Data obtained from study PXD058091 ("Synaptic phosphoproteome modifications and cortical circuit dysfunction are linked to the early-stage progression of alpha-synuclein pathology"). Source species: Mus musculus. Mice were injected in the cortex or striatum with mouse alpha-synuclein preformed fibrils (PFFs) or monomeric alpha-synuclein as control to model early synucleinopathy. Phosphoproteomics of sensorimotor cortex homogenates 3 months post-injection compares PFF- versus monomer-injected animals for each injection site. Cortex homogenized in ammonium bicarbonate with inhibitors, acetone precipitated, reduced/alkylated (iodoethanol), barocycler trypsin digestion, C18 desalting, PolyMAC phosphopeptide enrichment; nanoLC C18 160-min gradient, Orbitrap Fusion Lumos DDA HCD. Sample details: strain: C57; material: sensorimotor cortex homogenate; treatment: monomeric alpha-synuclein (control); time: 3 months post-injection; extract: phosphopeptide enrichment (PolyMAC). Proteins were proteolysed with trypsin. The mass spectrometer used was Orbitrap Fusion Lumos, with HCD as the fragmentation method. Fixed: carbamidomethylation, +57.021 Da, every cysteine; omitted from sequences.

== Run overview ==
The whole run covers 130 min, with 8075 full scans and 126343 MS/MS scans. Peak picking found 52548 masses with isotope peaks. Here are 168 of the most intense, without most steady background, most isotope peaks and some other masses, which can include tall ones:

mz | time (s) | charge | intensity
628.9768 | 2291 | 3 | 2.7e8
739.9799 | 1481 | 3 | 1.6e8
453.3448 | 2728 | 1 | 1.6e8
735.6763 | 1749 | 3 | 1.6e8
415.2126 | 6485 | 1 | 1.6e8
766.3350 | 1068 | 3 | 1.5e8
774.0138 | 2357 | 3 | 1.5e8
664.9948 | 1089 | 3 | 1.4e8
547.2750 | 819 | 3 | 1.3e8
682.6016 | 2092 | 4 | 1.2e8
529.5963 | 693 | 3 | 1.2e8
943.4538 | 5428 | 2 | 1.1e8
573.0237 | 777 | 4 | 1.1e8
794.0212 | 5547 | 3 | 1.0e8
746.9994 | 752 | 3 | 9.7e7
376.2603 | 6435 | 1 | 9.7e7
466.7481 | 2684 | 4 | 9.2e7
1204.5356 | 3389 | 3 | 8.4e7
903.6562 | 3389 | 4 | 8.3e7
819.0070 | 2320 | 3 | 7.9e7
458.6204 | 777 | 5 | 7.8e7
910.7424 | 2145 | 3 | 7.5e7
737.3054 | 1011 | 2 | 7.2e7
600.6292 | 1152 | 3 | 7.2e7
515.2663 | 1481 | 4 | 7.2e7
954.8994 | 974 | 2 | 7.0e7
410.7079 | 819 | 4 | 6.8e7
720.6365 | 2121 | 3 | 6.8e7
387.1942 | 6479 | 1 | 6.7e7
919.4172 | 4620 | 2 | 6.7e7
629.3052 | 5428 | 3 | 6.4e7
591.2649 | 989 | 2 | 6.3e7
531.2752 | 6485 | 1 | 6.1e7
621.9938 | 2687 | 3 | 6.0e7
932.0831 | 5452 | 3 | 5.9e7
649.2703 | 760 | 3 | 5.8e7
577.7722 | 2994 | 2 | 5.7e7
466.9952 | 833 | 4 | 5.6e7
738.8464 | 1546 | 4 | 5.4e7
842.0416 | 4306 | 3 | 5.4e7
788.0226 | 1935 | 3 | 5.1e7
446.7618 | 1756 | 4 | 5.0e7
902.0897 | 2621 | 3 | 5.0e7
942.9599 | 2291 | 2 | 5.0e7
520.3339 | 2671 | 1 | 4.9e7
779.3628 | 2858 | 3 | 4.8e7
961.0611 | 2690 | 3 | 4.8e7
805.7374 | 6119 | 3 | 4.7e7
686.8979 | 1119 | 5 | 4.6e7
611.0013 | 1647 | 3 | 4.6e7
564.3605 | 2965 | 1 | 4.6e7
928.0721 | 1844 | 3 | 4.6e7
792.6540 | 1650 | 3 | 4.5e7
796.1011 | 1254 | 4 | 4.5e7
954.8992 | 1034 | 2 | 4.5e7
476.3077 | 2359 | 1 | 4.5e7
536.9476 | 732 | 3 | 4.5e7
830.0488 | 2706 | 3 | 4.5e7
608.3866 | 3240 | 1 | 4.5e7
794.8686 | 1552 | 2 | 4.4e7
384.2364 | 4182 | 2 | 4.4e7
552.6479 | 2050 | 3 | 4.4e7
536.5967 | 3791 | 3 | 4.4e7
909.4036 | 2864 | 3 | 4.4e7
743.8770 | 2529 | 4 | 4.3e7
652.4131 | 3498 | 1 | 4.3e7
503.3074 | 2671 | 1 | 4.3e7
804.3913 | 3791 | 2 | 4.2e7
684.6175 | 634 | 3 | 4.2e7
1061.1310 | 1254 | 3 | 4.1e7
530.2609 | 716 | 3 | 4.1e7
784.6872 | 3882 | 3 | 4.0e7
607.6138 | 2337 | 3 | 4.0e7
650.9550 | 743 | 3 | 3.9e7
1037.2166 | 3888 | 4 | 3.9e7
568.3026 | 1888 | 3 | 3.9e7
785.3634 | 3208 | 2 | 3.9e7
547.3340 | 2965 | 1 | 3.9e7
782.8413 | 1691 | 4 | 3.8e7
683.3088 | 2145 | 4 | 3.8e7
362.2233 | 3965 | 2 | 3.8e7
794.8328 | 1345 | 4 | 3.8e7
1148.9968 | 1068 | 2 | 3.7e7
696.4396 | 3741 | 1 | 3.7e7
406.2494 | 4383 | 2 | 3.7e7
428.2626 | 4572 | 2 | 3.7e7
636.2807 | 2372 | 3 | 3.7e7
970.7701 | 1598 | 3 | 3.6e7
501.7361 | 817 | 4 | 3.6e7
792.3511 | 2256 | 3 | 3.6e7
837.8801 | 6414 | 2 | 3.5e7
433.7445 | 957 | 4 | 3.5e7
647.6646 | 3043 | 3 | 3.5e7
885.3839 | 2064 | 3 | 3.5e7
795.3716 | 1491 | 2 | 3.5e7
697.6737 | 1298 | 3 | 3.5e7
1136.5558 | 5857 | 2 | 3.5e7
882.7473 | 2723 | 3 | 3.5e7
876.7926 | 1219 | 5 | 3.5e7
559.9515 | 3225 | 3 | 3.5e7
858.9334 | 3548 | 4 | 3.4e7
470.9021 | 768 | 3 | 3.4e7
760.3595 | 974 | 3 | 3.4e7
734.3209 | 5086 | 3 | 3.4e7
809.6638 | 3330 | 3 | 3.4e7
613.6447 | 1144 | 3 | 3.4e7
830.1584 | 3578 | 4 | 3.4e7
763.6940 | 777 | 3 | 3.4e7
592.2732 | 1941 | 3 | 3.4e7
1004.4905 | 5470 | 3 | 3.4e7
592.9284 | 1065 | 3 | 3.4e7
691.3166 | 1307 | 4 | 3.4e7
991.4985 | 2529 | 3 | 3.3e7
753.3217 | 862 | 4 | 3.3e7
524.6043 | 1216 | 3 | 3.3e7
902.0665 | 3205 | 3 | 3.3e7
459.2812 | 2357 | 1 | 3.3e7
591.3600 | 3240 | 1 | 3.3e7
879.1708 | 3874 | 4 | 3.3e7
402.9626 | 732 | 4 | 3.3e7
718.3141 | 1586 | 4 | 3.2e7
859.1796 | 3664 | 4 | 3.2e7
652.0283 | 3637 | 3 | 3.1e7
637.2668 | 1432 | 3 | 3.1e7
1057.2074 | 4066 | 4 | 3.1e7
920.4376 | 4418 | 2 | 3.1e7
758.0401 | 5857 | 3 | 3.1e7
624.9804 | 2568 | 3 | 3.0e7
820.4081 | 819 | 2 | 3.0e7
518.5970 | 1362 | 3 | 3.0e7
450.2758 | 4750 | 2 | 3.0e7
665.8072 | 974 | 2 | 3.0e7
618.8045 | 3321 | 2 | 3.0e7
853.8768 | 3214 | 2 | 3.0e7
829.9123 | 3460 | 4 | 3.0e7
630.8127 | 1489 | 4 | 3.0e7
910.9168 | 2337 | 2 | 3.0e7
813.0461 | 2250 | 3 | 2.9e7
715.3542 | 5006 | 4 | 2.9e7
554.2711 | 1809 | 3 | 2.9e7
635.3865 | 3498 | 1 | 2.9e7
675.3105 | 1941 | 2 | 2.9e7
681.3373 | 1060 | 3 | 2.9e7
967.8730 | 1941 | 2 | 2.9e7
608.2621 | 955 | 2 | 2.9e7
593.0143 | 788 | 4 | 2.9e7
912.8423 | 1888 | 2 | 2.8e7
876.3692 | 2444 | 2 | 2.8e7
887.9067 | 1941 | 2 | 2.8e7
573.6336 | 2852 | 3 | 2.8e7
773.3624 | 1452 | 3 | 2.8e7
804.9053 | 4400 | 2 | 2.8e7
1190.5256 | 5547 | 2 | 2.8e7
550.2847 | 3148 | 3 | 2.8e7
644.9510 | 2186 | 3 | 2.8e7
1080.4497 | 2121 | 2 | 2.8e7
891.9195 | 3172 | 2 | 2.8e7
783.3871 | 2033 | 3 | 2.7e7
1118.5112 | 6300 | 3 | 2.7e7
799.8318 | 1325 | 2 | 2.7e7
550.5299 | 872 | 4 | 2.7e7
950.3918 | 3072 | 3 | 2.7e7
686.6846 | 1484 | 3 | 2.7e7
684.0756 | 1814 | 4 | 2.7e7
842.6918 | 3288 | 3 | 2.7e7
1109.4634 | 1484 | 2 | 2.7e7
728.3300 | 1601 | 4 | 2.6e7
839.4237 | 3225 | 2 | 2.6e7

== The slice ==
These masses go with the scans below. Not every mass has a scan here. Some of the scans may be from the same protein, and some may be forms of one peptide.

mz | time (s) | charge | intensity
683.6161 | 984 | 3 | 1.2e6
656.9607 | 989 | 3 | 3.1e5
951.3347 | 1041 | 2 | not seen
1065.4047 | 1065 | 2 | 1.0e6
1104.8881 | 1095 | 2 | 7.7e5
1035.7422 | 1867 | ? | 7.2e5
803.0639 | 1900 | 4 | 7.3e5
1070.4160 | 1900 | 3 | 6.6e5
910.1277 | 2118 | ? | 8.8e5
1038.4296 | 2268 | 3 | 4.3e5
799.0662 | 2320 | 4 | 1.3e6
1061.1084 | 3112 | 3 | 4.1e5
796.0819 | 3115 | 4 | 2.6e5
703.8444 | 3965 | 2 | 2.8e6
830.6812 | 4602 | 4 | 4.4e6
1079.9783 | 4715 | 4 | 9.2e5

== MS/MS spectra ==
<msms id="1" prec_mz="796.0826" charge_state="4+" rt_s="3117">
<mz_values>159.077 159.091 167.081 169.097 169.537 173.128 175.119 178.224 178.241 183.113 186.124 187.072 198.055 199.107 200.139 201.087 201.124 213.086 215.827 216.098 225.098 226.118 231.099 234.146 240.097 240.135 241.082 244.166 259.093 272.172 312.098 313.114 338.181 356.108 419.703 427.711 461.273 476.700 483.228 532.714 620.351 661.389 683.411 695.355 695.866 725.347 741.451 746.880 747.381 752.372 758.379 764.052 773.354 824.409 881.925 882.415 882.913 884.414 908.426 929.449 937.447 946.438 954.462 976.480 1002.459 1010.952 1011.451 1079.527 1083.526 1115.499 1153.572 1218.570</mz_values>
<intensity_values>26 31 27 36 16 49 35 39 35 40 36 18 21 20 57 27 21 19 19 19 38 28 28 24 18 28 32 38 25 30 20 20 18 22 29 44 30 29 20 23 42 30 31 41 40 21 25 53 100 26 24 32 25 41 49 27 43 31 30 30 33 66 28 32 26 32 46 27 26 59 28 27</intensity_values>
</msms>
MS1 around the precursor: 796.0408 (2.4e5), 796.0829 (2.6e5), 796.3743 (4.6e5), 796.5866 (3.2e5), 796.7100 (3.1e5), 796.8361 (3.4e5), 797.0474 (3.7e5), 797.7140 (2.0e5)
Marked peaks: 234.15 [y(2)], 461.27 [y(4)], 661.39 [y(6)], 695.36 [y(12)^2], 824.41 [y(14)^2], 881.93 [y(15)^2], 946.44 [y(16)^2], 1010.95 [y(17)^2], 937.45 [y(16)-H2O^2], 1002.46 [y(17)-NH3^2], 186.12 [a(2)], 1011.45 [y(17)^2 13C]
Suggested sequence: NVRS[Phospho]DVS[Phospho]DQEEDEESERCPVSINLSK
Certainty: strong

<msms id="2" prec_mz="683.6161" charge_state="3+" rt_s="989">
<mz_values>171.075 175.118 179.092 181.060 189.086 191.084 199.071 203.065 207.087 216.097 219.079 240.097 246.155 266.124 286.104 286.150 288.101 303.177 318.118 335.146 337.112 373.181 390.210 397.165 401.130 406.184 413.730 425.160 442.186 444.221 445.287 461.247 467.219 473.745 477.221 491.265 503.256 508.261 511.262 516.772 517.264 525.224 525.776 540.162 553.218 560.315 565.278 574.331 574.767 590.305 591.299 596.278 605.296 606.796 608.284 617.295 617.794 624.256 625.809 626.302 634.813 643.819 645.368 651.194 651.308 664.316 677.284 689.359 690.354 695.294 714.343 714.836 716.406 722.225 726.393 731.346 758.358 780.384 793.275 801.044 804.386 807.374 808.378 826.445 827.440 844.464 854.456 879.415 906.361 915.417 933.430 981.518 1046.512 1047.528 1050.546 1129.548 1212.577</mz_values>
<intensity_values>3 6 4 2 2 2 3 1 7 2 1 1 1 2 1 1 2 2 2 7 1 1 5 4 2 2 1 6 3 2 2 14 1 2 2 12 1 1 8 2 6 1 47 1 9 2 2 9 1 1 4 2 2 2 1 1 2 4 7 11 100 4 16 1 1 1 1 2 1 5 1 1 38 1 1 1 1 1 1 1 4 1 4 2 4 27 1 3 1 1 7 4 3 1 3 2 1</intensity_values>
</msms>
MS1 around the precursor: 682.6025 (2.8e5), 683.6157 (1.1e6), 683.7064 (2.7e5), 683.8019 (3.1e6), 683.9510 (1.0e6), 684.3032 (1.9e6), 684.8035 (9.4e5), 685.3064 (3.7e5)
Marked peaks: 175.12 [y(1)], 246.16 [y(2)], 445.29 [y(4)], 560.32 [y(5)], 689.36 [y(6)], 804.39 [y(7)], 933.43 [y(8)], 467.22 [y(8)^2], 1046.51 [y(9)], 915.42 [y(8)-H2O], 1129.55 [y(10)-H3PO4], 565.28 [y(10)-H3PO4^2], 199.07 [b(2)-H2O], 286.10 [b(3)-H2O], 401.13 [b(4)-H2O], 189.09 [a(2)]
Suggested sequence: ESSDSTNTT[Phospho]IEDEDAKAR
Certainty: weak
Next best: ES[Phospho]SDSTNTTIEDEDAKAR, very weak; ESS[Phospho]DSTNTTIEDEDAKAR, very weak; ESSDS[Phospho]TNTTIEDEDAKAR, very weak
Localization is not certain.

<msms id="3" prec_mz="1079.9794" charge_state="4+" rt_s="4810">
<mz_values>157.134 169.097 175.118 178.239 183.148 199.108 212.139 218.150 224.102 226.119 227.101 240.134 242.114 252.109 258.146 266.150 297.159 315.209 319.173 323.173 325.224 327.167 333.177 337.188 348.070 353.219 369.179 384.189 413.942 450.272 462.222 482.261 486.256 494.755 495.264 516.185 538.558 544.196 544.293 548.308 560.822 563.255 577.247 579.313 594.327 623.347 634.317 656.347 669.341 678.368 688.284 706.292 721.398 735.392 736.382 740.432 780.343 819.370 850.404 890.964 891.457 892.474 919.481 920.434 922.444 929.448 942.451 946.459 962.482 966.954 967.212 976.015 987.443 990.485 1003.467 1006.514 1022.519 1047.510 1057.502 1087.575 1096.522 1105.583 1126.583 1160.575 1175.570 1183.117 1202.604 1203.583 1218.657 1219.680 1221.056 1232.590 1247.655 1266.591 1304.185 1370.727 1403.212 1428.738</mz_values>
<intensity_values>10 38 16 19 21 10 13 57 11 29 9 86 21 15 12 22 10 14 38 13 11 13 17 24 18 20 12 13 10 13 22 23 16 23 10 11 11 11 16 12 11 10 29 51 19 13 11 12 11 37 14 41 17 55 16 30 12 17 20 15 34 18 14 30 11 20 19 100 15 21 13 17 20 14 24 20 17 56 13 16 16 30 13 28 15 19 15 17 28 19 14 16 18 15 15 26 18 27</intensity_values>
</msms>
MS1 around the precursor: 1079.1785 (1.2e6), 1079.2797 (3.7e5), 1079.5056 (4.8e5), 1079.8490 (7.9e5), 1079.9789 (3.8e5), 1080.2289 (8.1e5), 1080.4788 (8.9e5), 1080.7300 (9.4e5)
Marked peaks: -
Suggested sequence: unidentified

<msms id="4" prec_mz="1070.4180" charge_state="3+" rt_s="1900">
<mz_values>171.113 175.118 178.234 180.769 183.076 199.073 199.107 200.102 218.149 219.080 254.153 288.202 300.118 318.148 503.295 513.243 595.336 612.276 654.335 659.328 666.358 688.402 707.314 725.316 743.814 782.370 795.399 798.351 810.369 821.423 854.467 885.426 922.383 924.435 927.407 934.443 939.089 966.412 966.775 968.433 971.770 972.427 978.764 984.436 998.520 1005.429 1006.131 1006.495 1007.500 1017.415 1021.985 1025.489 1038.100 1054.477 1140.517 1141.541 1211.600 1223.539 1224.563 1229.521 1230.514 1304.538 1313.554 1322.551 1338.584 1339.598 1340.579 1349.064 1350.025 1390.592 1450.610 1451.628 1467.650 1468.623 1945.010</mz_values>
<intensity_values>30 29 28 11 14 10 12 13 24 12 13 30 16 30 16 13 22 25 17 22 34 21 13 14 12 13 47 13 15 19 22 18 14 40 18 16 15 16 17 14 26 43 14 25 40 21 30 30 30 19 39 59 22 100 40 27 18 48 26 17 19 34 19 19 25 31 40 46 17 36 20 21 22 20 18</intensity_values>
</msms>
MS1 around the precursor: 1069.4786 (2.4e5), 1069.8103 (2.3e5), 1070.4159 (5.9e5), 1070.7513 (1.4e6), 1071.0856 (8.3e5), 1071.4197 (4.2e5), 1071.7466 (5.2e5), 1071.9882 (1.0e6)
Marked peaks: 218.15 [y(2)], 503.30 [y(4)], 666.36 [y(5)], 795.40 [y(6)], 924.44 [y(7)], 1025.49 [y(8)], 513.24 [y(8)^2], 1140.52 [y(9)], 171.11 [b(2)], 318.15 [b(3)], 659.33 [b(7)], 885.43 [b(9)], 612.28 [y(10)-H3PO4^2], 1338.58 [y(11)-H3PO4], 821.42 [b(9)-CH4SO], 1339.60 [y(11)-H3PO4 13C]
Suggested sequence: GLM[Oxidation]AGGRPEGQY[Phospho]SEDEDT[Phospho]DTEEYREAK
Certainty: weak
Next best: GLM[Oxidation]AGGRPEGQYS[Phospho]EDEDT[Phospho]DTEEYREAK, weak
Localization is not certain.

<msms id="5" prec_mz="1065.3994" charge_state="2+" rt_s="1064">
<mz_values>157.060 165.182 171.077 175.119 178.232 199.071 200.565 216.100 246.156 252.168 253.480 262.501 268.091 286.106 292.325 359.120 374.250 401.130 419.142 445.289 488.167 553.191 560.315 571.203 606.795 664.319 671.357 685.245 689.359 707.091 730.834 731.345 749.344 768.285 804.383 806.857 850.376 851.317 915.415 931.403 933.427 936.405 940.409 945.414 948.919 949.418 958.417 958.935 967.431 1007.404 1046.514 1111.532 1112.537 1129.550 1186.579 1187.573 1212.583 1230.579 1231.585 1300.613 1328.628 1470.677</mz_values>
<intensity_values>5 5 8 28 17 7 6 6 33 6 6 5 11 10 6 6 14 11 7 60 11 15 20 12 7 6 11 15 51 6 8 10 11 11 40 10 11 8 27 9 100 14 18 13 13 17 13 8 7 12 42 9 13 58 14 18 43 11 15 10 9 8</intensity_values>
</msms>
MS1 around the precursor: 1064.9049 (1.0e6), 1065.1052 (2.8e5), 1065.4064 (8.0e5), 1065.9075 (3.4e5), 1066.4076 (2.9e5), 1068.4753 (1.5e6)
Marked peaks: 175.12 [y(1)], 246.16 [y(2)], 374.25 [y(3)], 445.29 [y(4)], 560.32 [y(5)], 689.36 [y(6)], 804.38 [y(7)], 933.43 [y(8)], 1046.51 [y(9)], 419.14 [b(4)], 915.42 [y(8)-H2O], 1129.55 [y(10)-H3PO4], 199.07 [b(2)-H2O], 286.11 [b(3)-H2O], 401.13 [b(4)-H2O], 488.17 [b(5)-H3PO4], 216.10 [internal-TN]
Suggested sequence: ESSDS[Phospho]TNTT[Phospho]IEDEDAKAR via the M+1 peak
Certainty: weak
Next best: ESSDST[Phospho]NTT[Phospho]IEDEDAKAR via the M+1 peak, very weak
Localization is not certain.

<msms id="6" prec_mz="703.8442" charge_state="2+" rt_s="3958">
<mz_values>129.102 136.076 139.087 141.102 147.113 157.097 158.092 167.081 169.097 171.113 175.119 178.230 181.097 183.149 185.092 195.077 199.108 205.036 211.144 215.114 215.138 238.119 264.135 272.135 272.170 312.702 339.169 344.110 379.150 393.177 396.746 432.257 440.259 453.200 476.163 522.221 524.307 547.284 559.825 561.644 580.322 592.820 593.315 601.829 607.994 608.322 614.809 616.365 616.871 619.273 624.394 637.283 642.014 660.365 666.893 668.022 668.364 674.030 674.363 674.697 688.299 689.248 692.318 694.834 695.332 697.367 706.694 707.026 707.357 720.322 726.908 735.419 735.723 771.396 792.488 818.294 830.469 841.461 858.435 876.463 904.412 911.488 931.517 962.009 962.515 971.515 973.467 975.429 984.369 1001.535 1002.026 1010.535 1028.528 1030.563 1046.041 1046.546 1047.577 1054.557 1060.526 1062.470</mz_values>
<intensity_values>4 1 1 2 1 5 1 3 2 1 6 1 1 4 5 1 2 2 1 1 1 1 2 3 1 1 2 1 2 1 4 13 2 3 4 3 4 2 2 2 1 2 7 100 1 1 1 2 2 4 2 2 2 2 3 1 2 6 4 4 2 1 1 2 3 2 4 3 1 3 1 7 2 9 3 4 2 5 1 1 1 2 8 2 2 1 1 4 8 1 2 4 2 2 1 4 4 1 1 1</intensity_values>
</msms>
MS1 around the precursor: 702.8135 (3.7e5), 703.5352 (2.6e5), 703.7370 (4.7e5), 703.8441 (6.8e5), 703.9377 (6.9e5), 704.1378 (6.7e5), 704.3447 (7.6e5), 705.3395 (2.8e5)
Marked peaks: 175.12 [y(1)], 432.26 [y(4)], 215.14 [b(2)], 692.32 [b(6)], 975.43 [b(9)], 1062.47 [b(10)], 158.09 [y(1)-NH3], 215.11 [y(2)-NH3], 697.37 [y(7)-H2O], 694.83 [parent-H2O^2], 695.33 [parent-NH3^2]
Suggested sequence: TLRGPS[Phospho]EGPSLGR
Certainty: weak
Next best: T[Phospho]LRGPSEGPSLGR, very weak
Localization is not certain.

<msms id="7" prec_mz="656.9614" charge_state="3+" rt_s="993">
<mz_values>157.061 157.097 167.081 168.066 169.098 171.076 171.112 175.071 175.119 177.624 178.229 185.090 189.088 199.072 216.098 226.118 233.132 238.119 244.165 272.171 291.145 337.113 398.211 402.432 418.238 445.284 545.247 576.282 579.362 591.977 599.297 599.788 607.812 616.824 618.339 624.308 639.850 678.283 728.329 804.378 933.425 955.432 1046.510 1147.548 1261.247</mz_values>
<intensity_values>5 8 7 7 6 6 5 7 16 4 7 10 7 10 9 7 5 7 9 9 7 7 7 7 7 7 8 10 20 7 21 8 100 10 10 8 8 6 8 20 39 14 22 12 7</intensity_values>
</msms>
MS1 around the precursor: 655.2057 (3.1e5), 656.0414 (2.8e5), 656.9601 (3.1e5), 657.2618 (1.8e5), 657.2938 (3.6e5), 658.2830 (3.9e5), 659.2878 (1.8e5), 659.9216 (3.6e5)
Marked peaks: 175.12 [y(1)], 445.28 [y(4)], 804.38 [y(7)], 933.43 [y(8)], 1046.51 [y(9)], 1147.55 [y(10)], 199.07 [b(2)-H2O], 189.09 [a(2)]
Suggested sequence: ESSDSTNTTIEDEDAKAR
Certainty: strong

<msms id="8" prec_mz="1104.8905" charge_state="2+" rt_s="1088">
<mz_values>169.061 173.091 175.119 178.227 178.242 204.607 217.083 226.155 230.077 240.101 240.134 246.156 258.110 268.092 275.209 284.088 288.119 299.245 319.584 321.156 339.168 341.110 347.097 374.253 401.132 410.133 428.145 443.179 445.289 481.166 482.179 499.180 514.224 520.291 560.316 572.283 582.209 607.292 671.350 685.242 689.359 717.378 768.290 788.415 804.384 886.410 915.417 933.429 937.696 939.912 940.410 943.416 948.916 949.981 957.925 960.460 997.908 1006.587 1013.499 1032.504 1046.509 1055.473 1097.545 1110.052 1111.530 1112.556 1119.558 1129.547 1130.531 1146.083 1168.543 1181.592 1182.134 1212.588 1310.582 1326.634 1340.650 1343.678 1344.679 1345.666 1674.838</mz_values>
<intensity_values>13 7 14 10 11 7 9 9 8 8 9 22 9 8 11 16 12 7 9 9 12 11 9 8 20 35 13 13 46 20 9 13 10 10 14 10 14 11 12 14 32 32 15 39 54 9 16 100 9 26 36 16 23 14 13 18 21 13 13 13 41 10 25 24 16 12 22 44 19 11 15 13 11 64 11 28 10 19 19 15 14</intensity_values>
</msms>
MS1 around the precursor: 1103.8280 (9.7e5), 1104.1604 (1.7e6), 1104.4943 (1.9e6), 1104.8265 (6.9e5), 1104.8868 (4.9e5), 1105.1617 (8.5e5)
Marked peaks: 175.12 [y(1)], 246.16 [y(2)], 374.25 [y(3)], 445.29 [y(4)], 560.32 [y(5)], 689.36 [y(6)], 804.38 [y(7)], 933.43 [y(8)], 1046.51 [y(9)], 217.08 [b(2)], 671.35 [y(6)-H2O], 915.42 [y(8)-H2O], 1129.55 [y(10)-H3PO4], 401.13 [b(4)-H3PO4]
Suggested sequence: ESS[Phospho]DS[Phospho]TNTT[Phospho]IEDEDAKAR
Certainty: very weak
Next best: ESS[Phospho]DST[Phospho]NTT[Phospho]IEDEDAKAR, very weak; ESSDS[Phospho]T[Phospho]NTT[Phospho]IEDEDAKAR, very weak; ESS[Phospho]DSTNT[Phospho]T[Phospho]IEDEDAKAR, very weak
Localization is not certain.

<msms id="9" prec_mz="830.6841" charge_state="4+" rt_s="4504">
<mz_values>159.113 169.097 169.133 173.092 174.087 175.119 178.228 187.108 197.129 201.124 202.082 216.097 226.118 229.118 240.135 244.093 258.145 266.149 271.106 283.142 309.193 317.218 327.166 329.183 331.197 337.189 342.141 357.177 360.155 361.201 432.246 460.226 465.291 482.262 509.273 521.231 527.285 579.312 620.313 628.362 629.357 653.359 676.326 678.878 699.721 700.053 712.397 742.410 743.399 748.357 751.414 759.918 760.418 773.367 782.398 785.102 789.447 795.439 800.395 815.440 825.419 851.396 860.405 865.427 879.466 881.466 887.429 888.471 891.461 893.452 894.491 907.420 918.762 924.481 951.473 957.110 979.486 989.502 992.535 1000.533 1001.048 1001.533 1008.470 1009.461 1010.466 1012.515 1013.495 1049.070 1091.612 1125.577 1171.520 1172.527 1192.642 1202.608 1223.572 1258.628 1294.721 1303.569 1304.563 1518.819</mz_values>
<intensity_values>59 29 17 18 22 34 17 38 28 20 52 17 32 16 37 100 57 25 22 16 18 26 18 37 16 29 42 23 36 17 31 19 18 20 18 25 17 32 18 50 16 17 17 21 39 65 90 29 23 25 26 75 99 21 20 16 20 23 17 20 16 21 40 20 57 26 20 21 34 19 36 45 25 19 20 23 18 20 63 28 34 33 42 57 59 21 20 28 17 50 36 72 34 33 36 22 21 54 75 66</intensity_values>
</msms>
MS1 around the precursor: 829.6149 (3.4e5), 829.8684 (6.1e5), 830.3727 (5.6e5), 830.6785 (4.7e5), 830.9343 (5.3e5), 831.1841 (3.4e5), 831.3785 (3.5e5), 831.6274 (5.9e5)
Marked peaks: 317.22 [y(3)], 159.11 [y(3)^2], 432.25 [y(4)], 628.36 [y(6)], 742.41 [y(7)], 879.47 [y(8)], 992.54 [y(9)], 1091.61 [y(10)], 1518.82 [y(14)], 759.92 [y(14)^2], 1000.53 [y(19)^2], 1049.07 [y(20)^2], 699.72 [y(20)^3], 202.08 [b(2)], 360.16 [b(4)], 1223.57 [b(12)], 751.41 [y(14)-NH3^2], 815.44 [y(15)-H2O^2], 271.11 [b(3)-H2O], 342.14 [b(4)-H2O], 1012.52 [b(11)-H3PO4], 1125.58 [b(12)-H3PO4], 1303.57 [b(13)-NH3], 174.09 [a(2)], 240.14 [internal-PAA], 258.15 [internal-GSL], 266.15 [internal-PPA], 327.17 [internal-PQT], 337.19 [internal-PPAA], 482.26 [internal-PAALE], 527.29 [internal-PQTTV], 579.31 [internal-PPAALE], 700.05 [y(20)^3 13C], 760.42 [y(14)^2 13C], 1304.56 [b(13)-NH3 13C]
Suggested sequence: NSSAITS[Phospho]PKGSLPPAALEPQTTVIHNPVDGIK
Certainty: moderate
Next best: NSSAIT[Phospho]SPKGSLPPAALEPQTTVIHNPVDGIK, very weak; NSS[Phospho]AITSPKGSLPPAALEPQTTVIHNPVDGIK, very weak; NSSAITSPKGS[Phospho]LPPAALEPQTTVIHNPVDGIK, very weak
Localization is not certain.

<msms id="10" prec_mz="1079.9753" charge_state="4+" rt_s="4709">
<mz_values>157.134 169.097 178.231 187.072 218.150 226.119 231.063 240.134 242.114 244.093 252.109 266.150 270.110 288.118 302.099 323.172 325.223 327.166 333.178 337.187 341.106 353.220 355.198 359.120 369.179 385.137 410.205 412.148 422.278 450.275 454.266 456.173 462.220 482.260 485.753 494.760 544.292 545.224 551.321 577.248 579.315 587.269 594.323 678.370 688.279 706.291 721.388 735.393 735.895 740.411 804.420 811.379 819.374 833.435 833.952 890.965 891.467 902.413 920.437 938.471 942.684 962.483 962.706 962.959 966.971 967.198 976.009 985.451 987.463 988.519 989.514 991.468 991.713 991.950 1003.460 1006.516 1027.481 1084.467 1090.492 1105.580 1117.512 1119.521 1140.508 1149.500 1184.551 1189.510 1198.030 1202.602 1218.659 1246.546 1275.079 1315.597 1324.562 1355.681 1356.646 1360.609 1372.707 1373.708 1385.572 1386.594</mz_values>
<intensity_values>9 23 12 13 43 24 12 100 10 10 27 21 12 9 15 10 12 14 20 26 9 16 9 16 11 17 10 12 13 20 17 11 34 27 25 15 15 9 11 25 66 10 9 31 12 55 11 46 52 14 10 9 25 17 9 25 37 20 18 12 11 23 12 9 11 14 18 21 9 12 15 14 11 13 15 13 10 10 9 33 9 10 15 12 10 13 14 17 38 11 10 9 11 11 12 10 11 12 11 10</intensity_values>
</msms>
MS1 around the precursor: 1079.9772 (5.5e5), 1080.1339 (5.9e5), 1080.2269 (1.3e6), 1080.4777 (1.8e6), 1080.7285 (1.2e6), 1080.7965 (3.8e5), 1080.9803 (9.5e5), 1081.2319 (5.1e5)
Marked peaks: -
Suggested sequence: no reliable match

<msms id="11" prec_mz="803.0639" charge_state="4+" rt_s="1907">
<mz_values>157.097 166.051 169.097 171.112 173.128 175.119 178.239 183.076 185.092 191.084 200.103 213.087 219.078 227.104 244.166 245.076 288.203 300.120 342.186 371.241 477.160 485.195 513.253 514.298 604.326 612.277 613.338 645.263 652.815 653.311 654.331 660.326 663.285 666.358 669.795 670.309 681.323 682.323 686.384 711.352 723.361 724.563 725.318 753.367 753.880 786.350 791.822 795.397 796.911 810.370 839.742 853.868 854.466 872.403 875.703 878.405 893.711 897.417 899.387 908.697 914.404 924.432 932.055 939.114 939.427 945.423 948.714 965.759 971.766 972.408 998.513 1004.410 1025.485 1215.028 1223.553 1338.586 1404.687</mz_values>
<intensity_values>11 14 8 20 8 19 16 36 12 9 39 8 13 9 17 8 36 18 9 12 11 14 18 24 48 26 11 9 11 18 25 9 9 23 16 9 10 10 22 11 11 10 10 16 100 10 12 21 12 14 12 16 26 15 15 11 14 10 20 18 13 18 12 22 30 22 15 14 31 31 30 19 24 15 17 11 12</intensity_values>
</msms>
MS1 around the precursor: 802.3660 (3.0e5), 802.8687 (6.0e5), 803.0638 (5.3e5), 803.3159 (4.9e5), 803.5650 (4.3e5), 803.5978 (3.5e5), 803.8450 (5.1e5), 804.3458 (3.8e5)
Marked peaks: 666.36 [y(5)], 795.40 [y(6)], 924.43 [y(7)], 1025.49 [y(8)], 513.25 [y(8)^2], 171.11 [b(2)], 1223.55 [y(10)-H3PO4], 612.28 [y(10)-H3PO4^2], 1338.59 [y(11)-H3PO4], 669.80 [y(11)-H3PO4^2], 791.82 [y(13)-H3PO4^2]
Suggested sequence: GLM[Oxidation]AGGRPEGQYS[Phospho]EDEDT[Phospho]DTEEYREAK
Certainty: moderate
Next best: GLM[Oxidation]AGGRPEGQY[Phospho]SEDEDT[Phospho]DTEEYREAK, very weak
Localization is not certain.

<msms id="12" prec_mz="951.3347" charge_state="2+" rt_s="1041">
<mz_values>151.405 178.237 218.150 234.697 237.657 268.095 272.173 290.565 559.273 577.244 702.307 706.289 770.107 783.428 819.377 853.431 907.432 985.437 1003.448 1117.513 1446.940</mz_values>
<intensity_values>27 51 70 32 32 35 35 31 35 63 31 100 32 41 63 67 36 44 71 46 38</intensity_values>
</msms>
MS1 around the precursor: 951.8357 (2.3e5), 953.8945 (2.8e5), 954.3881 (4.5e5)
Marked peaks: 218.15 [y(2)], 577.24 [y(5)], 706.29 [y(6)], 819.38 [y(7)], 1003.45 [y(9)-H3PO4], 1117.51 [y(10)-H3PO4]
Suggested sequence: ESS[Phospho]DSTNT[Phospho]TIEDEDAK
Certainty: very weak
Next best: ES[Phospho]SDSTNT[Phospho]TIEDEDAK, very weak; ESSDS[Phospho]TNT[Phospho]TIEDEDAK, very weak; ESS[Phospho]DSTNTT[Phospho]IEDEDAK, very weak
Localization is not certain.

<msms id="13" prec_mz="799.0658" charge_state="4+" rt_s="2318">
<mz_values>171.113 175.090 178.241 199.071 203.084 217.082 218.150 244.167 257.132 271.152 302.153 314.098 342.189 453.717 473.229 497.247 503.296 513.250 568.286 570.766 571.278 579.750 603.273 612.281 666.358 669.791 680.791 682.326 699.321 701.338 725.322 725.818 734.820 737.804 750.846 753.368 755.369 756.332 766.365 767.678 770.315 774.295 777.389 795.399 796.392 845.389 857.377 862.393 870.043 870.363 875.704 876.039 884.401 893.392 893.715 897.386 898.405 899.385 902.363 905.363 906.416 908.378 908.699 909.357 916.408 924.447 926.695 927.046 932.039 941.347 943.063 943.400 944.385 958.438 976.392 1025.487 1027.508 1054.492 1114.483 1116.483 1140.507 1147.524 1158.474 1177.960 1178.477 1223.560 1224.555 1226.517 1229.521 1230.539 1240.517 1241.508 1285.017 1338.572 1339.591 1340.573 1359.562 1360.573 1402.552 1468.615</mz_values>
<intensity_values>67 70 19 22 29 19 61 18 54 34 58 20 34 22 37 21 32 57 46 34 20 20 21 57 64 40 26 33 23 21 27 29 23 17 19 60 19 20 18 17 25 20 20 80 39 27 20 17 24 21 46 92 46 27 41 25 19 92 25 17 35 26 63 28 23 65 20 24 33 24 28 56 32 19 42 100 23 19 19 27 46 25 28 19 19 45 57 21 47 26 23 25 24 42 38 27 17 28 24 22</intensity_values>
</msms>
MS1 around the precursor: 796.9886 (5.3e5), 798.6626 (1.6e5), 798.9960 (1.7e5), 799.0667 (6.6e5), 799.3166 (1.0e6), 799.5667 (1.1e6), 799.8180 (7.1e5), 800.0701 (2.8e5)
Marked peaks: 218.15 [y(2)], 503.30 [y(4)], 666.36 [y(5)], 795.40 [y(6)], 924.45 [y(7)], 1025.49 [y(8)], 513.25 [y(8)^2], 1140.51 [y(9)], 570.77 [y(9)^2], 171.11 [b(2)], 302.15 [b(3)], 1054.49 [b(11)], 777.39 [y(6)-H2O], 906.42 [y(7)-H2O], 453.72 [y(7)-H2O^2], 1223.56 [y(10)-H3PO4], 612.28 [y(10)-H3PO4^2], 1338.57 [y(11)-H3PO4], 669.79 [y(11)-H3PO4^2], 774.30 [y(12)-H2O^2], 271.15 [internal-GGR], 342.19 [internal-AGGR], 1224.56 [y(10)-H3PO4 13C]
Suggested sequence: GLMAGGRPEGQYS[Phospho]EDEDT[Phospho]DTEEYREAK
Certainty: moderate
Next best: GLMAGGRPEGQY[Phospho]SEDEDT[Phospho]DTEEYREAK, very weak
Localization is not certain.

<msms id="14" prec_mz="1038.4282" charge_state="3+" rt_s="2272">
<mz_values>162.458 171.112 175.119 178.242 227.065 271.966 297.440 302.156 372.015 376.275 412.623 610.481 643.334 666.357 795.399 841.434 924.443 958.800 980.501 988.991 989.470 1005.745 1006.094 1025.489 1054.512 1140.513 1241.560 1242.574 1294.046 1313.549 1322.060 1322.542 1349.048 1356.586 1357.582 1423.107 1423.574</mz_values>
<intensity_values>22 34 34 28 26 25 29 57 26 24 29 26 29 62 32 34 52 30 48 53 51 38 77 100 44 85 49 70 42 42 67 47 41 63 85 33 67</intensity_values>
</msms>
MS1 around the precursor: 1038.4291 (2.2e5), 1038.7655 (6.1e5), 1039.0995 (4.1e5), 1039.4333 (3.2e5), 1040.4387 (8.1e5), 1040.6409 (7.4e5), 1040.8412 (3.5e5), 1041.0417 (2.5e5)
Marked peaks: 666.36 [y(5)], 795.40 [y(6)], 924.44 [y(7)], 1025.49 [y(8)], 1140.51 [y(9)], 1241.56 [y(10)], 1356.59 [y(11)], 171.11 [b(2)], 302.16 [b(3)], 643.33 [b(7)], 1054.51 [b(11)], 1322.06 [y(23)-H3PO4^2], 1357.58 [y(24)-H3PO4^2], 1423.11 [y(25)-H3PO4^2], 1242.57 [y(10) 13C]
Suggested sequence: GLMAGGRPEGQYS[Phospho]EDEDTDTEEYREAK
Certainty: strong

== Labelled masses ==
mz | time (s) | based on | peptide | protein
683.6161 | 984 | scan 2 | ESSDSTNTT[Phospho]IEDEDAKAR (site uncertain) | Camk2b
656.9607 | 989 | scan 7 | ESSDSTNTTIEDEDAKAR | Camk2b
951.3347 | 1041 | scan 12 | ESS[Phospho]DSTNT[Phospho]TIEDEDAK (only a guess) | Camk2b, if the peptide is right
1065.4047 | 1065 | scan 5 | ESSDS[Phospho]TNTT[Phospho]IEDEDAKAR via the M+1 peak (site uncertain) | Camk2b
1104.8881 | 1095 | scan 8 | ESS[Phospho]DS[Phospho]TNTT[Phospho]IEDEDAKAR (only a guess) | Camk2b, if the peptide is right
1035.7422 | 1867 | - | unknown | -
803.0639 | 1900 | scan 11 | GLM[Oxidation]AGGRPEGQYS[Phospho]EDEDT[Phospho]DTEEYREAK (site uncertain) | Ric8a
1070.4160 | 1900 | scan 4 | GLM[Oxidation]AGGRPEGQY[Phospho]SEDEDT[Phospho]DTEEYREAK (site uncertain) | Ric8a
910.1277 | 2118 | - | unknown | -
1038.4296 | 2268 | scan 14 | GLMAGGRPEGQYS[Phospho]EDEDTDTEEYREAK | Ric8a
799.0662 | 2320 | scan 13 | GLMAGGRPEGQYS[Phospho]EDEDT[Phospho]DTEEYREAK (site uncertain) | Ric8a
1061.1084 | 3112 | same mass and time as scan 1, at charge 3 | NVRS[Phospho]DVS[Phospho]DQEEDEESERCPVSINLSK | Pcm1
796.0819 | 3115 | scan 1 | NVRS[Phospho]DVS[Phospho]DQEEDEESERCPVSINLSK | Pcm1
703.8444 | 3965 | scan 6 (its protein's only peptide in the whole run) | TLRGPS[Phospho]EGPSLGR (uncertain) | Aff1, if the peptide is right (rests on one peptide)
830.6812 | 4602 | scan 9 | NSSAITS[Phospho]PKGSLPPAALEPQTTVIHNPVDGIK (site uncertain) | Camk2b
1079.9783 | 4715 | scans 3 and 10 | unknown | -

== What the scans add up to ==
- Scans 2, 5, 7 and 9: 2 peptides of Calcium/calmodulin-dependent protein kinase type II subunit beta (Camk2b, P28652). These scans cover residues 361-410 of its 542 residues. Scans 8 and 12 may belong here too.